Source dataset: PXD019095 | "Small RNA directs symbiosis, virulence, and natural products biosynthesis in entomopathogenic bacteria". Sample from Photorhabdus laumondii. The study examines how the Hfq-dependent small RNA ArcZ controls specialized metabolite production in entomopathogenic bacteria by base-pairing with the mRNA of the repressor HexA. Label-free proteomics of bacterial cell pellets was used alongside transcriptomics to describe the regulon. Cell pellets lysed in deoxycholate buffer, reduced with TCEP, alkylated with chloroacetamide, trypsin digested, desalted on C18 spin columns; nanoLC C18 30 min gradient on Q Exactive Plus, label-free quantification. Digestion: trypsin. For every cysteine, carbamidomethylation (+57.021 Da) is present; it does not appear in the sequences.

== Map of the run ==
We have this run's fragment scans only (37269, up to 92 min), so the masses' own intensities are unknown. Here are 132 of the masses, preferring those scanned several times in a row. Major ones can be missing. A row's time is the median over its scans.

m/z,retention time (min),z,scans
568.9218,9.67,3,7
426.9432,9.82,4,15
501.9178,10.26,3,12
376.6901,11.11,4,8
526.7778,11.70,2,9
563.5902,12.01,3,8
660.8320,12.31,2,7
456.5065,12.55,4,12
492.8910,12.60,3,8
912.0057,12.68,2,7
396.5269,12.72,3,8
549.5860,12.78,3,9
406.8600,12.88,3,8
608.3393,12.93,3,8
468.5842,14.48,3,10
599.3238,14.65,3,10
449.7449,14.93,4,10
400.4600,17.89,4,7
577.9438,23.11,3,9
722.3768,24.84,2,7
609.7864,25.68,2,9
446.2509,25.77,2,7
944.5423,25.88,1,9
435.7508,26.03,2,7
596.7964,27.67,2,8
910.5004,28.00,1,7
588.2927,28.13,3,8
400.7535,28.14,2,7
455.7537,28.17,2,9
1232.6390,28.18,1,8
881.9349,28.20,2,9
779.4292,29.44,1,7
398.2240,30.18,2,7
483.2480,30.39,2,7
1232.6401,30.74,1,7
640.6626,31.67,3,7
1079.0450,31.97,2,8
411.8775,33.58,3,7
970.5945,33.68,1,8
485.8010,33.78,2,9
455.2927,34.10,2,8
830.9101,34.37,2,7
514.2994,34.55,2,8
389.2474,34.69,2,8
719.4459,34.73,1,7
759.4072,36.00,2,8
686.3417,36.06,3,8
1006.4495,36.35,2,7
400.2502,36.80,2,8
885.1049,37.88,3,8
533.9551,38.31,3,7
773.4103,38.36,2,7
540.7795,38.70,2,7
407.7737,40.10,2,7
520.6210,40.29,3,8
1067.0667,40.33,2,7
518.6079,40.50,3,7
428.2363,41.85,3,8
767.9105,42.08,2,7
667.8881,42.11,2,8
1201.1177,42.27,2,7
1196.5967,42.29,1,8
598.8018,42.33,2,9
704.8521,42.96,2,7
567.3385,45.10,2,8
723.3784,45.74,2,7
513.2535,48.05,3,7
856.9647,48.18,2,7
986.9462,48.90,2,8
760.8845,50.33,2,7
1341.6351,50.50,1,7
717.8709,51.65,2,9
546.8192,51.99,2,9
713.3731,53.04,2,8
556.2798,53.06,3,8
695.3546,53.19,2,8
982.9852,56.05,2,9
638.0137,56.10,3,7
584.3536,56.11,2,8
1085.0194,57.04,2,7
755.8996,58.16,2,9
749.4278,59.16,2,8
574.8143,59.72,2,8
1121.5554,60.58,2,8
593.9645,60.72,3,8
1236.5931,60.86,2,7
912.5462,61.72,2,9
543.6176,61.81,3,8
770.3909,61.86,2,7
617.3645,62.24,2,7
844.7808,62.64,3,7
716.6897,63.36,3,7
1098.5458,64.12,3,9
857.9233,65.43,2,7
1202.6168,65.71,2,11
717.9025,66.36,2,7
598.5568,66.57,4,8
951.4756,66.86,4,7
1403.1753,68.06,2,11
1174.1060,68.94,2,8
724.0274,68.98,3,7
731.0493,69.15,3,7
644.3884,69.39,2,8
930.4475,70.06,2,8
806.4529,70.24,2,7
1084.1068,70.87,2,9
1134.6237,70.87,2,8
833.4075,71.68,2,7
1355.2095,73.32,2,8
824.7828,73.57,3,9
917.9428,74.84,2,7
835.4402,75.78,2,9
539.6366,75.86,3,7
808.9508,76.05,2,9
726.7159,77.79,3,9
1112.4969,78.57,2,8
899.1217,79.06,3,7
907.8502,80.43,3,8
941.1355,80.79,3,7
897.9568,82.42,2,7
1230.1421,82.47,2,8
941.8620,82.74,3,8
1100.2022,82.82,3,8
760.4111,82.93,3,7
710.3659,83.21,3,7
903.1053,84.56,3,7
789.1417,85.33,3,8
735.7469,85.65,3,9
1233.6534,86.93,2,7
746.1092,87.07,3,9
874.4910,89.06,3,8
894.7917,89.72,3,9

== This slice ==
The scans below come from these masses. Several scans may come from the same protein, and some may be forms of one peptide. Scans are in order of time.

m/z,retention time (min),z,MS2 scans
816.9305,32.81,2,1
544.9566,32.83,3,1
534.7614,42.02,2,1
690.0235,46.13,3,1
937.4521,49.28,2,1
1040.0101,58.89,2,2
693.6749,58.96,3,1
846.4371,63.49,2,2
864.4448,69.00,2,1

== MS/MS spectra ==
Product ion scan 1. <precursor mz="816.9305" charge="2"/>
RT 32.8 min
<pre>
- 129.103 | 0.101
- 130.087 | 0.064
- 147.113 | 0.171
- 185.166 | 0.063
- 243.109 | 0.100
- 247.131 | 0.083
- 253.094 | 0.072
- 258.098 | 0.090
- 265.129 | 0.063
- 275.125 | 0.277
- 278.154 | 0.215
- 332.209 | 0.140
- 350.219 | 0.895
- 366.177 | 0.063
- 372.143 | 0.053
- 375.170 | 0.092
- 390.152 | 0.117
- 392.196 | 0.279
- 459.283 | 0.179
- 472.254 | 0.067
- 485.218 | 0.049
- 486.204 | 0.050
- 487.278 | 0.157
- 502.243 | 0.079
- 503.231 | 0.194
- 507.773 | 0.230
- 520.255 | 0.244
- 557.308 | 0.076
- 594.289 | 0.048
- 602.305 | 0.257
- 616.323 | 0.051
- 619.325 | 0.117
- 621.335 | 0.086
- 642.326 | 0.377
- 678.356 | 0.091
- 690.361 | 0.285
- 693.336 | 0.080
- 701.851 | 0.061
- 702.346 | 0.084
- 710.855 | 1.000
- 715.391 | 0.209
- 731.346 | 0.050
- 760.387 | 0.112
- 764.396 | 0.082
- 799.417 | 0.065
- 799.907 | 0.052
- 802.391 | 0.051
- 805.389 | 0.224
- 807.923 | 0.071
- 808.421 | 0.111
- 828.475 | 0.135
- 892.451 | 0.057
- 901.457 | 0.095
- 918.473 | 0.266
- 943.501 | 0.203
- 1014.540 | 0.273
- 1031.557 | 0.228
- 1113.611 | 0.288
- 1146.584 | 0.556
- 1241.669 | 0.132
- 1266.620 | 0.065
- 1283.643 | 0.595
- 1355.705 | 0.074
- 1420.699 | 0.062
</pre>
Ions assigned: 710.855 (y12^2+) | 350.219 (b3) | 1283.643 (y11) | 1146.584 (y10) | 642.326 (y11^2+) | 1113.611 (b10) | 690.361 (y6) | 392.196 (y3) | 275.125 (int(HH)) | 1014.540 (b9) | 918.473 (y8) | 602.305 (b5) | 520.255 (y4) | 507.773 (b9^2+) | 1031.557 (y9) | 805.389 (y7) | 278.154 (y2) | 715.391 (b6) | 943.501 (b8) | 503.231 (y4-NH3) | 459.283 (a4) | 147.113 (y1) | 487.278 (b4) | 332.209 (b3-H2O) | 828.475 (b7) | 1241.669 (b11) | 619.325 (y5) | 390.152 (int(HHD)) | 760.387 (y13^2+) | 808.421 (parent-NH3^2+) | 129.103 (y1-H2O) | 243.109 (int(QN)) | 375.170 (y3-NH3) | 678.356 (b12^2+) | 621.335 (b11^2+) | 702.346 (y12-NH3^2+) | 247.131 (int(HH-CO)) | 502.243 (y4-H2O) | 557.308 (b10^2+) | 1355.705 (b12) | 253.094 (int(HD)) | 807.923 (parent-H2O^2+) | 472.254 (b8^2+) | 1266.620 (y11-NH3) | 130.087 (y1-NH3) | 185.166 (a2) | 366.177 (int(HDI)) | 1420.699 (y12) | 701.851 (y12-H2O^2+)
Ranking: {"LVHHDIIDAVQNMK": "near certain"}
From: ATP-dependent 6-phosphofructokinase (pfkA, A0A6L9JKD9)

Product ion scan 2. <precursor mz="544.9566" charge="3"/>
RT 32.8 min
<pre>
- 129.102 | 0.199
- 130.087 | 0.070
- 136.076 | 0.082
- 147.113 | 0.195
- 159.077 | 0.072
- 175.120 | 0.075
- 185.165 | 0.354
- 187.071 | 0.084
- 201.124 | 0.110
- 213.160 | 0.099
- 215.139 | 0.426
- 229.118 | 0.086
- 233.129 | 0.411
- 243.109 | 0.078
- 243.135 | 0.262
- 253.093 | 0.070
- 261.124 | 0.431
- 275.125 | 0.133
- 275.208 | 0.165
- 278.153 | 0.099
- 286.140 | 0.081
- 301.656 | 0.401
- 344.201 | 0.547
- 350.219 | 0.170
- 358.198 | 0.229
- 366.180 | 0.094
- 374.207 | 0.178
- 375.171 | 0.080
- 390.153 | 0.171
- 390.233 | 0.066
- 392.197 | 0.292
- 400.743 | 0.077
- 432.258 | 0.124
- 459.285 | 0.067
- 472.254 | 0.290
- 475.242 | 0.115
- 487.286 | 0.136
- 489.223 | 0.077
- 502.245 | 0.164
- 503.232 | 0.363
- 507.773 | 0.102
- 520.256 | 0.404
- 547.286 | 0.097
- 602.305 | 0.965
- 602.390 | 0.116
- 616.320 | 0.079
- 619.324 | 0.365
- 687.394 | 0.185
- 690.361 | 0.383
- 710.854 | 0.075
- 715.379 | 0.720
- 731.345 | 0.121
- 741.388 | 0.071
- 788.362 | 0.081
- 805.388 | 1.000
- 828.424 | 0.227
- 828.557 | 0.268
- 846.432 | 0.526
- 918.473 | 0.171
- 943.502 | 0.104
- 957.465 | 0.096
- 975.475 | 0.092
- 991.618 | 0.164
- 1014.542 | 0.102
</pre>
The same neutral mass as scan 1, at another charge and at about the same time. Shared peaks include scan 1's y2, y3, y4, y5, y6, y7, y8 and y12^2+.
Ions assigned: 805.388 (y7) | 602.305 (b5) | 261.124 (y2-NH3) | 520.256 (y4) | 301.656 (b5^2+) | 690.361 (y6) | 619.324 (y5) | 503.232 (y4-NH3) | 185.165 (a2) | 392.197 (y3) | 472.254 (b8^2+) | 358.198 (b6^2+) | 129.102 (y1-H2O) | 147.113 (y1) | 390.153 (int(HHD)) | 918.473 (y8) | 350.219 (b3) | 502.245 (y4-H2O) | 275.125 (int(HH)) | 201.124 (int(DI-CO)) | 943.502 (b8) | 507.773 (b9^2+) | 1014.542 (b9) | 213.160 (b2) | 278.153 (y2) | 366.180 (int(HDI)) | 229.118 (int(DI)) | 187.071 (int(DA)) | 286.140 (int(DAV)) | 788.362 (y7-NH3) | 375.171 (y3-NH3) | 243.109 (int(QN)) | 489.223 (int(VHHD)) | 710.854 (y12^2+) | 159.077 (int(DA-CO)) | 130.087 (y1-NH3) | 253.093 (int(HD))
Ranking: {"LVHHDIIDAVQNMK": "near certain"}
From: ATP-dependent 6-phosphofructokinase (pfkA, A0A6L9JKD9)

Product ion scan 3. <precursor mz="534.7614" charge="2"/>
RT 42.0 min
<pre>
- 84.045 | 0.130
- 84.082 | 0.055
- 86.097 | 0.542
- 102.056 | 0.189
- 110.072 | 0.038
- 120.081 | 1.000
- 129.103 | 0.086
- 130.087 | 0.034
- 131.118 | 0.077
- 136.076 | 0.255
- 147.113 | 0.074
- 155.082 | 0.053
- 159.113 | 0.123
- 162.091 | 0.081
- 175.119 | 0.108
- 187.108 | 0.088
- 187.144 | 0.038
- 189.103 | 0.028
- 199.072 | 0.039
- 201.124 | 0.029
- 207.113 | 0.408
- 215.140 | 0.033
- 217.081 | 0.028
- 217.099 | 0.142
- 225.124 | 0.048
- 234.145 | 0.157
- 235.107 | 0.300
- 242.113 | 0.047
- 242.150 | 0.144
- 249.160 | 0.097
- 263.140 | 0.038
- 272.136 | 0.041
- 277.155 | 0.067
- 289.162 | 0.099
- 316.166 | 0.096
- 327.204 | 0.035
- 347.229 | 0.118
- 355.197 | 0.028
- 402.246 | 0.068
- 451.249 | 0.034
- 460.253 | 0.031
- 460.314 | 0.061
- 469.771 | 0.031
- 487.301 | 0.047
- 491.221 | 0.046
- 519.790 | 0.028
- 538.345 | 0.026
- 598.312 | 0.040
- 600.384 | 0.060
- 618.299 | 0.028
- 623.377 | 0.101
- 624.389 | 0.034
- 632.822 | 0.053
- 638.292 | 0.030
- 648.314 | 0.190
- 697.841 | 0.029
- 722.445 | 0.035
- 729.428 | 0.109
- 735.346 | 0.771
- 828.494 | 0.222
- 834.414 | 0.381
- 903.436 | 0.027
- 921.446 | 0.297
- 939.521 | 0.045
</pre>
Ions assigned: 120.081 (F immonium) | 735.346 (y6) | 86.097 (L/I immonium) | 207.113 (a2) | 834.414 (y7) | 235.107 (b2) | 921.446 (y8) | 648.314 (y5) | 217.099 (b2-H2O) | 159.113 (int(SV-CO)) | 175.119 (y1) | 289.162 (y2) | 316.166 (b3-H2O) | 187.108 (int(SV)) | 402.246 (y3) | 272.136 (y2-NH3) | 903.436 (y8-H2O)
Ranking: {"FSVSDMINR": "near certain"}
From: ATP-dependent 6-phosphofructokinase (pfkA, A0A6L9JKD9)

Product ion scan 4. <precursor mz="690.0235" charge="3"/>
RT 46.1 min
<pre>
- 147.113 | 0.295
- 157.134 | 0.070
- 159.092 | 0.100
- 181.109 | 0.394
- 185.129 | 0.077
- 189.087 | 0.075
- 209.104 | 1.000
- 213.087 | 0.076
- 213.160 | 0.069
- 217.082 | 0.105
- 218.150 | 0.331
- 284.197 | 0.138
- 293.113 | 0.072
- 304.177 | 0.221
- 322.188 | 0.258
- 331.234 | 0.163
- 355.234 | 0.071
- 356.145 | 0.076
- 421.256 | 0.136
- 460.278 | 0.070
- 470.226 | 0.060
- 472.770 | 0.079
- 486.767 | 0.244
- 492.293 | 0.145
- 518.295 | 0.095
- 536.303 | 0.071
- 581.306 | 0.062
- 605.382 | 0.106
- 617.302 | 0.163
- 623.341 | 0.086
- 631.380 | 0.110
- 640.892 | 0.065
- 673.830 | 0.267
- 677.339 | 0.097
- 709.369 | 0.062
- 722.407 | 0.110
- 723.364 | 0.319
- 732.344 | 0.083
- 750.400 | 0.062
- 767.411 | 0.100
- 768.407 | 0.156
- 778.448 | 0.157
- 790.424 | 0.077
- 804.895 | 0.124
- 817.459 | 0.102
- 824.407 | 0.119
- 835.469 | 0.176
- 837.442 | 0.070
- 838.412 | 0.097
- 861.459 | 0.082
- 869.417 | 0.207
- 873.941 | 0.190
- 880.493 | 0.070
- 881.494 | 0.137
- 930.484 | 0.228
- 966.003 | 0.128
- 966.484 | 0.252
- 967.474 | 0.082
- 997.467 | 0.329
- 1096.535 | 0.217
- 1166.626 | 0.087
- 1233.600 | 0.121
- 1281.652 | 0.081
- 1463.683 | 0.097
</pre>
Ions assigned: 209.104 (b2) | 181.109 (a2) | 218.150 (y2) | 997.467 (y8) | 723.364 (b13^2+) | 147.113 (y1) | 673.830 (b12^2+) | 322.188 (b3) | 486.767 (b9^2+) | 930.484 (y16^2+) | 304.177 (b3-H2O) | 1096.535 (y9) | 869.417 (b15^2+) | 873.941 (y15^2+) | 835.469 (b8) | 617.302 (y10^2+) | 331.234 (y3) | 492.293 (b5) | 284.197 (int(AIV)) | 421.256 (b4) | 966.003 (y17^2+) | 804.895 (b14^2+) | 1233.600 (y10) | 824.407 (y14^2+) | 722.407 (y6) | 605.382 (b6) | 817.459 (b8-H2O) | 1463.683 (y12) | 623.341 (y5) | 732.344 (y12^2+) | 185.129 (int(AI)) | 293.113 (int(YE)) | 536.303 (b10^2+) | 355.234 (int(AIVA)) | 837.442 (y7) | 157.134 (int(AI-CO)) | 460.278 (y4) | 213.160 (int(IV))
Ranking: {"HAIVAITEHVCDVYELAK": "near certain"}
From: ATP-dependent 6-phosphofructokinase (pfkA, A0A6L9JKD9)
Likely interfering peptide: SELSQHGVQPEEWGGETQFINVSAK, charge 4, m/z 690.08; its peaks: 217.082 (b2) | 518.295 (y5) | 631.380 (y6) | 778.448 (y7) | 838.412 (b8)

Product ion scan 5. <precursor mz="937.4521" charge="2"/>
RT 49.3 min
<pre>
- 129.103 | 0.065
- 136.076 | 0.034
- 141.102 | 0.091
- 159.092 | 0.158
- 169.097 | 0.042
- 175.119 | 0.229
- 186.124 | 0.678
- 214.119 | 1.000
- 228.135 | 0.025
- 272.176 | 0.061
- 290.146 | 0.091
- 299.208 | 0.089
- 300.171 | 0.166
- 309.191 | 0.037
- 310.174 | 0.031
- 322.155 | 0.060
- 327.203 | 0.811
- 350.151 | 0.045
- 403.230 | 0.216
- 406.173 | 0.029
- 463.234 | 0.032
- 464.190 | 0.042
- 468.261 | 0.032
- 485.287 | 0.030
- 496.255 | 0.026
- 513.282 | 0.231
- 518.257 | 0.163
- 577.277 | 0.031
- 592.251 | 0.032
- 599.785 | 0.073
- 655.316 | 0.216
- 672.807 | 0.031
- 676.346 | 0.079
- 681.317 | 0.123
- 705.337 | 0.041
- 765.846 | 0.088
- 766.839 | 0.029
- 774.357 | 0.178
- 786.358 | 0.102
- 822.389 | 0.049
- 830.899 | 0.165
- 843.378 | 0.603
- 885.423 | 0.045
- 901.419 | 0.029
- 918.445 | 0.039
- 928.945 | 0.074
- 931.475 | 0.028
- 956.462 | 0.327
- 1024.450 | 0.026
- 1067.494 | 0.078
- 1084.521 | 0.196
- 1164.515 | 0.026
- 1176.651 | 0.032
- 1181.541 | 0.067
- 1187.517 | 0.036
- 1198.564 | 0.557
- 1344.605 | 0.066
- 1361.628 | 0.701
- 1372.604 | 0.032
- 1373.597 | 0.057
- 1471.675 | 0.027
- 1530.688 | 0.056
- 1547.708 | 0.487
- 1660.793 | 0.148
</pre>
Ions assigned: 214.119 (b2) | 327.203 (b3) | 1361.628 (y11) | 186.124 (a2) | 843.378 (y7) | 1198.564 (y10) | 1547.708 (y12) | 956.462 (y8) | 513.282 (b4) | 175.119 (y1) | 403.230 (y3) | 655.316 (y5) | 1084.521 (y9) | 774.357 (y12^2+) | 300.171 (int(LW)) | 830.899 (y13^2+) | 518.257 (y4) | 159.092 (W immonium) | 1660.793 (y13) | 681.317 (y11^2+) | 786.358 (y6) | 290.146 (y2) | 299.208 (a3) | 765.846 (y12-NH3^2+) | 676.346 (b5) | 1067.494 (y9-NH3) | 928.945 (parent-NH3^2+) | 599.785 (y10^2+) | 1181.541 (y10-NH3) | 1344.605 (y11-NH3) | 272.176 (int(LW-CO)) | 322.155 (int(WY-CO)) | 1530.688 (y12-NH3) | 822.389 (y13-NH3^2+) | 350.151 (int(WY)) | 464.190 (int(WYN)) | 918.445 (b7) | 309.191 (b3-H2O) | 136.076 (Y immonium) | 463.234 (int(LWY)) | 592.251 (int(WYNQ)) | 577.277 (int(LWYN)) | 310.174 (b3-NH3) | 672.807 (y11-NH3^2+) | 485.287 (a4) | 406.173 (int(YNQ)) | 901.419 (b7-NH3) | 1471.675 (b12) | 496.255 (b4-NH3)
Ranking: {"NVLWYNQLGMHDIDR": "near certain"}
From: Phosphoenolpyruvate synthase (ppsA, A0A6L9JID2)

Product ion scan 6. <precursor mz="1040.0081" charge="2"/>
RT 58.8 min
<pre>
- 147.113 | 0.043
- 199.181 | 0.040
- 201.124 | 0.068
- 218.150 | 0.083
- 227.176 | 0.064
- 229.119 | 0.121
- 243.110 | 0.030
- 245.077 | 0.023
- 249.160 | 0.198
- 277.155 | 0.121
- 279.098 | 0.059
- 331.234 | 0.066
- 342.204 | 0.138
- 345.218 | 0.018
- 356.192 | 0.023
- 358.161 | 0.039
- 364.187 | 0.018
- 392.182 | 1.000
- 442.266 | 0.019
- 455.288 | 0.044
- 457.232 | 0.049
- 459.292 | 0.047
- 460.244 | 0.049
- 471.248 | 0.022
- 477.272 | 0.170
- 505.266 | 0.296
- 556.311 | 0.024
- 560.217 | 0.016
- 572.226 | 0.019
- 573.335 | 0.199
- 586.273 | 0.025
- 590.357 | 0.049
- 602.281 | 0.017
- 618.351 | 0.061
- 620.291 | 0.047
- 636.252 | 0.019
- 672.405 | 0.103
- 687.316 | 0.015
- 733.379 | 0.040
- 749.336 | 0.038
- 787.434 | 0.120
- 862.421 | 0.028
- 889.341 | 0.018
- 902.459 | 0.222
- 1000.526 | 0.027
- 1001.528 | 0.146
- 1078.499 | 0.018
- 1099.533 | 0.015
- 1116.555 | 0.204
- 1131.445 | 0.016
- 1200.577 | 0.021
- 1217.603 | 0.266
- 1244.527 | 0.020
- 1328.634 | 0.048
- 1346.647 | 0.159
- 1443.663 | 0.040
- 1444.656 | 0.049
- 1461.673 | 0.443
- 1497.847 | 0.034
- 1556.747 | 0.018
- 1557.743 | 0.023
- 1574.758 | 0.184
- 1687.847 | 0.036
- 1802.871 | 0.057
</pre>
Ions assigned: 392.182 (b3) | 1461.673 (y13) | 505.266 (b4) | 1217.603 (y11) | 902.459 (y8) | 1116.555 (y10) | 573.335 (y5) | 249.160 (a2) | 1574.758 (y14) | 477.272 (a4) | 1346.647 (y12) | 1001.528 (y9) | 342.204 (int(DLL)) | 229.119 (int(DL)) | 277.155 (b2) | 787.434 (y7) | 672.405 (y6) | 218.150 (y2) | 201.124 (y2-NH3) | 331.234 (y3) | 227.176 (int(LL)) | 618.351 (b5) | 279.098 (int(YD)) | 1802.871 (y16) | 1444.656 (y13-NH3) | 590.357 (a5) | 457.232 (int(DLLD)) | 1328.634 (y12-H2O) | 459.292 (y4) | 147.113 (y1) | 733.379 (b6) | 1443.663 (y13-H2O) | 199.181 (int(LL-CO)) | 358.161 (int(LDE)) | 1687.847 (y15) | 243.110 (int(NQ)) | 862.421 (b7) | 556.311 (y5-NH3) | 1557.743 (y14-NH3) | 245.077 (int(DE)) | 356.192 (int(NQL)) | 471.248 (int(LLDE)) | 1200.577 (y11-NH3) | 442.266 (y4-NH3) | 1556.747 (y14-H2O) | 364.187 (a3) | 1078.499 (b9) | 1099.533 (y10-NH3)
Ranking: {"IYDLLDETDVDDVNQLAK": "near certain"}
From: Phosphoenolpyruvate synthase (ppsA, A0A6L9JID2)

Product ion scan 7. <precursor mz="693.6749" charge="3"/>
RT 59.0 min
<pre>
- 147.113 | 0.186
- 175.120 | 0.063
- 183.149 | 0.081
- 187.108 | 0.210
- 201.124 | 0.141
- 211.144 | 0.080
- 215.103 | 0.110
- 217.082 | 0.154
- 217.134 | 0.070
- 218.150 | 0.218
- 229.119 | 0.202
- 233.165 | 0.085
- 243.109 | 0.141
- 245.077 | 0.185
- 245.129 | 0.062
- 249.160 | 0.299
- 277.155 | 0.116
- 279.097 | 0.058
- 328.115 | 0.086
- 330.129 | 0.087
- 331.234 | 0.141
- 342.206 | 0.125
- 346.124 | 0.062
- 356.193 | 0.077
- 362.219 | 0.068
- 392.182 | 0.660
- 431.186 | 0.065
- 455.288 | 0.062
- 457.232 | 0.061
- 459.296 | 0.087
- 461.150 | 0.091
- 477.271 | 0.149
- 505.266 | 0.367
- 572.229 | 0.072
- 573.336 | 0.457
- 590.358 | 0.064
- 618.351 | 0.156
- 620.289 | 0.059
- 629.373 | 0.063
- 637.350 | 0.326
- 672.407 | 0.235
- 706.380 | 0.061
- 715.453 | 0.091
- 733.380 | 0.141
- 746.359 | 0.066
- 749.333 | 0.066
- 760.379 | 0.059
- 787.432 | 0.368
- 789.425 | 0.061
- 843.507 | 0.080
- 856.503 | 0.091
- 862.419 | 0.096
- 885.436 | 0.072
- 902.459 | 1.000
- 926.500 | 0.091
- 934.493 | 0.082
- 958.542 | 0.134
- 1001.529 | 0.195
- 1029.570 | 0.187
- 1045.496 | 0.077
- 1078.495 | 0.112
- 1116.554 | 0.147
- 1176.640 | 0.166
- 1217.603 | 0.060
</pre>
The same neutral mass as scan 6, in a different charge state and at about the same time. The peaks in common include that scan's y4, y5, y6, y7, y8, y9, y10 and y11.
Ions assigned: 902.459 (y8) | 392.182 (b3) | 573.336 (y5) | 787.432 (y7) | 505.266 (b4) | 249.160 (a2) | 672.407 (y6) | 218.150 (y2) | 187.108 (int(DV-CO)) | 229.119 (int(DL)) | 1001.529 (y9) | 147.113 (y1) | 245.077 (int(DE)) | 618.351 (b5) | 217.082 (int(TD)) | 477.271 (a4) | 1116.554 (y10) | 201.124 (y2-NH3) | 733.380 (b6) | 331.234 (y3) | 243.109 (int(NQ)) | 342.206 (int(DLL)) | 277.155 (b2) | 1078.495 (b9) | 215.103 (int(DV)) | 862.419 (b7) | 461.150 (int(DETD)) | 330.129 (int(DVD)) | 459.296 (y4) | 328.115 (int(DET-H2O)) | 356.193 (int(NQL)) | 885.436 (y8-NH3) | 590.358 (a5) | 346.124 (int(DET)) | 457.232 (int(DLLD)) | 1217.603 (y11) | 279.097 (int(YD))
Ranking: {"IYDLLDETDVDDVNQLAK": "near certain"}
From: Phosphoenolpyruvate synthase (ppsA, A0A6L9JID2)
Likely interfering peptide: LPFADQSLAGVLR, charge 2, m/z 693.89; its peaks: 175.120 (y1) | 211.144 (b2) | 715.453 (y7) | 843.507 (y8) | 958.542 (y9) | 1029.570 (y10) | 1176.640 (y11)

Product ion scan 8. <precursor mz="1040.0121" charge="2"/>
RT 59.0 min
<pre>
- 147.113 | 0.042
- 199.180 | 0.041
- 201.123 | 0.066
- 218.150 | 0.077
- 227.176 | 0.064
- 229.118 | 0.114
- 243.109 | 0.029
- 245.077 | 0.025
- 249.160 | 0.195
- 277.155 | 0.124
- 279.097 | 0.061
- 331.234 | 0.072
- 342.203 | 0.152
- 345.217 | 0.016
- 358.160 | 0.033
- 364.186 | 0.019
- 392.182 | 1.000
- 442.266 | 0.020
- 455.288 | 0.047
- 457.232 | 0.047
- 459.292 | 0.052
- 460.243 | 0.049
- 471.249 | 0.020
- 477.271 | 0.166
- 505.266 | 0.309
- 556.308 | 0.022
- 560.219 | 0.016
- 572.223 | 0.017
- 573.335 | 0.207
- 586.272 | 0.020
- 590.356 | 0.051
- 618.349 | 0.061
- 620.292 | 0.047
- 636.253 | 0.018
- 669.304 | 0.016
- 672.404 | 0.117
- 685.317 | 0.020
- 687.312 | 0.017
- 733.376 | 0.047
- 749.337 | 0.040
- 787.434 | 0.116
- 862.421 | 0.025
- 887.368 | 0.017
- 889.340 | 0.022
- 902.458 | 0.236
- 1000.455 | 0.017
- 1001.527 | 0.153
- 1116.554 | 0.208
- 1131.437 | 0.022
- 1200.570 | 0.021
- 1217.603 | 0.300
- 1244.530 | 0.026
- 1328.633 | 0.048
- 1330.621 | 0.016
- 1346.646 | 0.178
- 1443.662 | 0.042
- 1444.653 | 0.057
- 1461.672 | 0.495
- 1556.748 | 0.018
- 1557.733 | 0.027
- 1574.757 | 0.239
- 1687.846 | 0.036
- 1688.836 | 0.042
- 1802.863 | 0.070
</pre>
The same neutral mass as scan 7, in a different charge state and at about the same time. Shared peaks include that scan's y4, y5, y6, y7, y8, y9, y10 and y11.
Ions assigned: 392.182 (b3) | 1461.672 (y13) | 505.266 (b4) | 1217.603 (y11) | 1574.757 (y14) | 902.458 (y8) | 1116.554 (y10) | 573.335 (y5) | 249.160 (a2) | 1346.646 (y12) | 477.271 (a4) | 1001.527 (y9) | 342.203 (int(DLL)) | 277.155 (b2) | 672.404 (y6) | 787.434 (y7) | 229.118 (int(DL)) | 218.150 (y2) | 331.234 (y3) | 1802.863 (y16) | 201.123 (y2-NH3) | 227.176 (int(LL)) | 618.349 (b5) | 279.097 (int(YD)) | 1444.653 (y13-NH3) | 459.292 (y4) | 590.356 (a5) | 1328.633 (y12-H2O) | 457.232 (int(DLLD)) | 733.376 (b6) | 1443.662 (y13-H2O) | 1688.836 (y15 isotope) | 147.113 (y1) | 199.180 (int(LL-CO)) | 1687.846 (y15) | 358.160 (int(LDE)) | 243.109 (int(NQ)) | 1557.733 (y14-NH3) | 245.077 (int(DE)) | 862.421 (b7) | 556.308 (y5-NH3) | 1200.570 (y11-NH3) | 442.266 (y4-NH3) | 471.249 (int(LLDE)) | 364.186 (a3) | 1556.748 (y14-H2O)
Ranking: {"IYDLLDETDVDDVNQLAK": "near certain"}
From: Phosphoenolpyruvate synthase (ppsA, A0A6L9JID2)

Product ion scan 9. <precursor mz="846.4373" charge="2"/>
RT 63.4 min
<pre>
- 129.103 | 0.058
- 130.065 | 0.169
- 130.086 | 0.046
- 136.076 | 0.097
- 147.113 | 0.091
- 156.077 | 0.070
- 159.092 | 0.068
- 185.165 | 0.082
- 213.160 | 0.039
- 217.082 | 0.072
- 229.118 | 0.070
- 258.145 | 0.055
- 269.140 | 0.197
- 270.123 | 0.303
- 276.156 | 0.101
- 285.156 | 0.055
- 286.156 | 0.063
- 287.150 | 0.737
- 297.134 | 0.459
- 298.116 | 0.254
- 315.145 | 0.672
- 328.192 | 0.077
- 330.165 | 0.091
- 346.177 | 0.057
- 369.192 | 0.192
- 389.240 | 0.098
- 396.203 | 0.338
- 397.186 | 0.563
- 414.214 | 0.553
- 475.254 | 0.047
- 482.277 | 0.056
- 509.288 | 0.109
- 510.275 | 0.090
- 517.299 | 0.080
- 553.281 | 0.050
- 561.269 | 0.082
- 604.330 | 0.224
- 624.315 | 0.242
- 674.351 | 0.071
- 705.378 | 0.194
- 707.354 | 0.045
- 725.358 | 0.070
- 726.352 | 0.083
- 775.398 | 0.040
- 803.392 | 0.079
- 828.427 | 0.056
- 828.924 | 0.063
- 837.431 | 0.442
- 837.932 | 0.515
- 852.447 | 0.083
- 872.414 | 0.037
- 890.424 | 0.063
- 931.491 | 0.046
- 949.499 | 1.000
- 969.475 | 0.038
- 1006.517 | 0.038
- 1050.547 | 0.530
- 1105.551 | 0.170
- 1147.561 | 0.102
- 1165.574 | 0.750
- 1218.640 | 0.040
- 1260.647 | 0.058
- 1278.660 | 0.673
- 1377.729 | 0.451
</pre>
Ions assigned: 949.499 (y8) | 1165.574 (y10) | 287.150 (a2) | 1278.660 (y11) | 315.145 (b2) | 397.186 (b3-NH3) | 414.214 (b3) | 1050.547 (y9) | 837.932 (parent-H2O^2+ isotope) | 297.134 (b2-H2O) | 1377.729 (y12) | 837.431 (parent-H2O^2+) | 396.203 (b3-H2O) | 298.116 (b2-NH3) | 624.315 (b5-H2O) | 604.330 (y5) | 705.378 (y6) | 509.288 (b4-H2O) | 1147.561 (y10-H2O) | 276.156 (y2) | 389.240 (y3) | 147.113 (y1) | 330.165 (int(IDT)) | 510.275 (b4-NH3) | 726.352 (b6-NH3) | 852.447 (y7) | 185.165 (int(VI-CO)) | 561.269 (int(PFTSQ)) | 517.299 (y4) | 328.192 (int(VID)) | 217.082 (int(DT)) | 674.351 (int(PFTSQL)) | 229.118 (int(ID)) | 725.358 (b6-H2O) | 159.092 (W immonium) | 286.156 (int(WV)) | 129.103 (y1-H2O) | 1260.647 (y11-H2O) | 346.177 (int(TPF)) | 258.145 (y2-H2O) | 475.254 (y8^2+) | 130.086 (y1-NH3) | 931.491 (y8-H2O) | 213.160 (int(VI)) | 969.475 (b8-H2O)
Ranking: {"QWVIDTPFTSQLEK": "near certain"}
From: Phosphoenolpyruvate synthase (ppsA, A0A6L9JID2)

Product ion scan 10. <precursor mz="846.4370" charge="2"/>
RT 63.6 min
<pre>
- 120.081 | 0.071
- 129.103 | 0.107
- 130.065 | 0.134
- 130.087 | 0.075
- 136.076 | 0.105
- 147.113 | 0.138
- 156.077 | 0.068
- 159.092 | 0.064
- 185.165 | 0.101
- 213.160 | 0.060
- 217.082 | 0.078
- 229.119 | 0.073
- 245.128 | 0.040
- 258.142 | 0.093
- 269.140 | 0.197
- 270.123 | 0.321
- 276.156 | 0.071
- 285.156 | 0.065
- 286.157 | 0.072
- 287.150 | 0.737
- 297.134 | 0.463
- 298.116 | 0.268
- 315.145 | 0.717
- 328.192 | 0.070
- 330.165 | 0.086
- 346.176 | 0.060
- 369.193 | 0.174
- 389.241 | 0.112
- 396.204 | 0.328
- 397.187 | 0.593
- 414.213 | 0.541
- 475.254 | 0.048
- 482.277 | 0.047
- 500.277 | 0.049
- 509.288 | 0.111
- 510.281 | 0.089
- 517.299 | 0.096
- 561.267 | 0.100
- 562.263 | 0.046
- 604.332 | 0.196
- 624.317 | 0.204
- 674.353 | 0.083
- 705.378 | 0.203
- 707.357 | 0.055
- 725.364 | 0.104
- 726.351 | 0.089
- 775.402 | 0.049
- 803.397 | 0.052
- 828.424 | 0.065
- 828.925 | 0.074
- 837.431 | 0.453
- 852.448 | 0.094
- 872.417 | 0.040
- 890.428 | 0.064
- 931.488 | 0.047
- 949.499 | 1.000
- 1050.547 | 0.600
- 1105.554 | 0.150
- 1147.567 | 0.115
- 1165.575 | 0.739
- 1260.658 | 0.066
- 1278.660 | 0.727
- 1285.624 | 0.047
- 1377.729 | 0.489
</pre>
Same precursor as scan 9 and at about the same time. Recurring here: that scan's y6, y7, y8, y8^2+, y9, y10, y11 and y12.
Ions assigned: 949.499 (y8) | 1165.575 (y10) | 287.150 (a2) | 1278.660 (y11) | 315.145 (b2) | 1050.547 (y9) | 397.187 (b3-NH3) | 414.213 (b3) | 1377.729 (y12) | 297.134 (b2-H2O) | 837.431 (parent-H2O^2+) | 396.204 (b3-H2O) | 298.116 (b2-NH3) | 624.317 (b5-H2O) | 705.378 (y6) | 604.332 (y5) | 147.113 (y1) | 1147.567 (y10-H2O) | 389.241 (y3) | 509.288 (b4-H2O) | 129.103 (y1-H2O) | 725.364 (b6-H2O) | 185.165 (int(VI-CO)) | 561.267 (int(PFTSQ)) | 517.299 (y4) | 852.448 (y7) | 258.142 (y2-H2O) | 726.351 (b6-NH3) | 330.165 (int(IDT)) | 674.353 (int(PFTSQL)) | 217.082 (int(DT)) | 130.087 (y1-NH3) | 229.119 (int(ID)) | 286.157 (int(WV)) | 120.081 (F immonium) | 276.156 (y2) | 328.192 (int(VID)) | 1260.658 (y11-H2O) | 159.092 (W immonium) | 213.160 (int(VI)) | 346.176 (int(TPF)) | 500.277 (y4-NH3) | 475.254 (y8^2+) | 931.488 (y8-H2O) | 1285.624 (b11-H2O) | 562.263 (int(PFTSQ) isotope) | 245.128 (int(PF))
Ranking: {"QWVIDTPFTSQLEK": "near certain"}
From: Phosphoenolpyruvate synthase (ppsA, A0A6L9JID2)

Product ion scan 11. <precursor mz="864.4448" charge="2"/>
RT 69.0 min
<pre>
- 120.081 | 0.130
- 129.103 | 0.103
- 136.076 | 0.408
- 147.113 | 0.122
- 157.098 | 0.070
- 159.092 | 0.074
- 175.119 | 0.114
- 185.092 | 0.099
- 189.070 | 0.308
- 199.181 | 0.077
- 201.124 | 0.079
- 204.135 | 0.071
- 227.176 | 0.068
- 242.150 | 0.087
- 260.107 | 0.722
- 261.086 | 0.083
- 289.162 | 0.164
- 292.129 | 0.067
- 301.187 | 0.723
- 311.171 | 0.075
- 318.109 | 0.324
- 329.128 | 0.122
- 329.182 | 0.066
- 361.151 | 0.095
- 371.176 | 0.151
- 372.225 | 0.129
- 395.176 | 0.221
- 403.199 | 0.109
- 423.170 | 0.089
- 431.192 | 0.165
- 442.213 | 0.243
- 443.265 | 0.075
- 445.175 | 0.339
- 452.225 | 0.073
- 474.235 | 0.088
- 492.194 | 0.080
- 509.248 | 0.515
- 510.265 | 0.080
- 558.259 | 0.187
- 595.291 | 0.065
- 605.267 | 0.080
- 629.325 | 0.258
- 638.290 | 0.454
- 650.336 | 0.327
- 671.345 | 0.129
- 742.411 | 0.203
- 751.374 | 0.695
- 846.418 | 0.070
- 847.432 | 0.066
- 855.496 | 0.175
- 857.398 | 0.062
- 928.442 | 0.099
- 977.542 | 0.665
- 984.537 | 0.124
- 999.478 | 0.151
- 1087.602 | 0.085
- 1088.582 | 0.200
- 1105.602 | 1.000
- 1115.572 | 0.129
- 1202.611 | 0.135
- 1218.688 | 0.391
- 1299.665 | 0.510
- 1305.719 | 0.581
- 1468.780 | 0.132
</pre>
Ions assigned: 1105.602 (y10) | 260.107 (b3) | 1305.719 (y12) | 509.248 (y5) | 638.290 (y6) | 136.076 (Y immonium) | 1218.688 (y11) | 189.070 (b2) | 395.176 (a4) | 1088.582 (y10-NH3) | 289.162 (y3) | 1202.611 (b11-NH3) | 1468.780 (y13) | 175.119 (y1) | 423.170 (b4) | 242.150 (int(IQ)) | 492.194 (b5-H2O) | 201.124 (int(SI)) | 199.181 (int(LL-CO)) | 311.171 (int(SIQ-H2O)) | 452.225 (y4) | 846.418 (b8-H2O) | 227.176 (int(LL)) | 292.129 (int(GAY)) | 847.432 (b8-H2O isotope) | 329.182 (int(SIQ))
Ranking: {"MGAYSIQLLLEGYGGR": "near certain"}
From: ATP-dependent 6-phosphofructokinase (pfkA, A0A6L9JKD9)

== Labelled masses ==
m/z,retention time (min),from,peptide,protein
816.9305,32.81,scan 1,LVHHDIIDAVQNMK,pfkA
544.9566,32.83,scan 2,LVHHDIIDAVQNMK,pfkA
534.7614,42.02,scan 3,FSVSDMINR,pfkA
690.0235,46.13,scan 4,HAIVAITEHVCDVYELAK,pfkA
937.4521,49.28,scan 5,NVLWYNQLGMHDIDR,ppsA
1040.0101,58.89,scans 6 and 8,IYDLLDETDVDDVNQLAK,ppsA
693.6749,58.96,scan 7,IYDLLDETDVDDVNQLAK,ppsA
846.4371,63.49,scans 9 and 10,QWVIDTPFTSQLEK,ppsA
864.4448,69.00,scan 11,MGAYSIQLLLEGYGGR,pfkA

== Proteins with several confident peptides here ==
- Scans 1, 2, 3, 4 and 11: 4 peptides of ATP-dependent 6-phosphofructokinase (pfkA, A0A6L9JKD9). These scans cover residues 59-67, 219-236, 271-286 and 295-308 of its 323 residues.
- Scans 5, 6, 7, 8, 9 and 10: 3 peptides of Phosphoenolpyruvate synthase (ppsA, A0A6L9JID2). These scans cover residues 10-24, 70-87 and 94-107 of its 792 residues.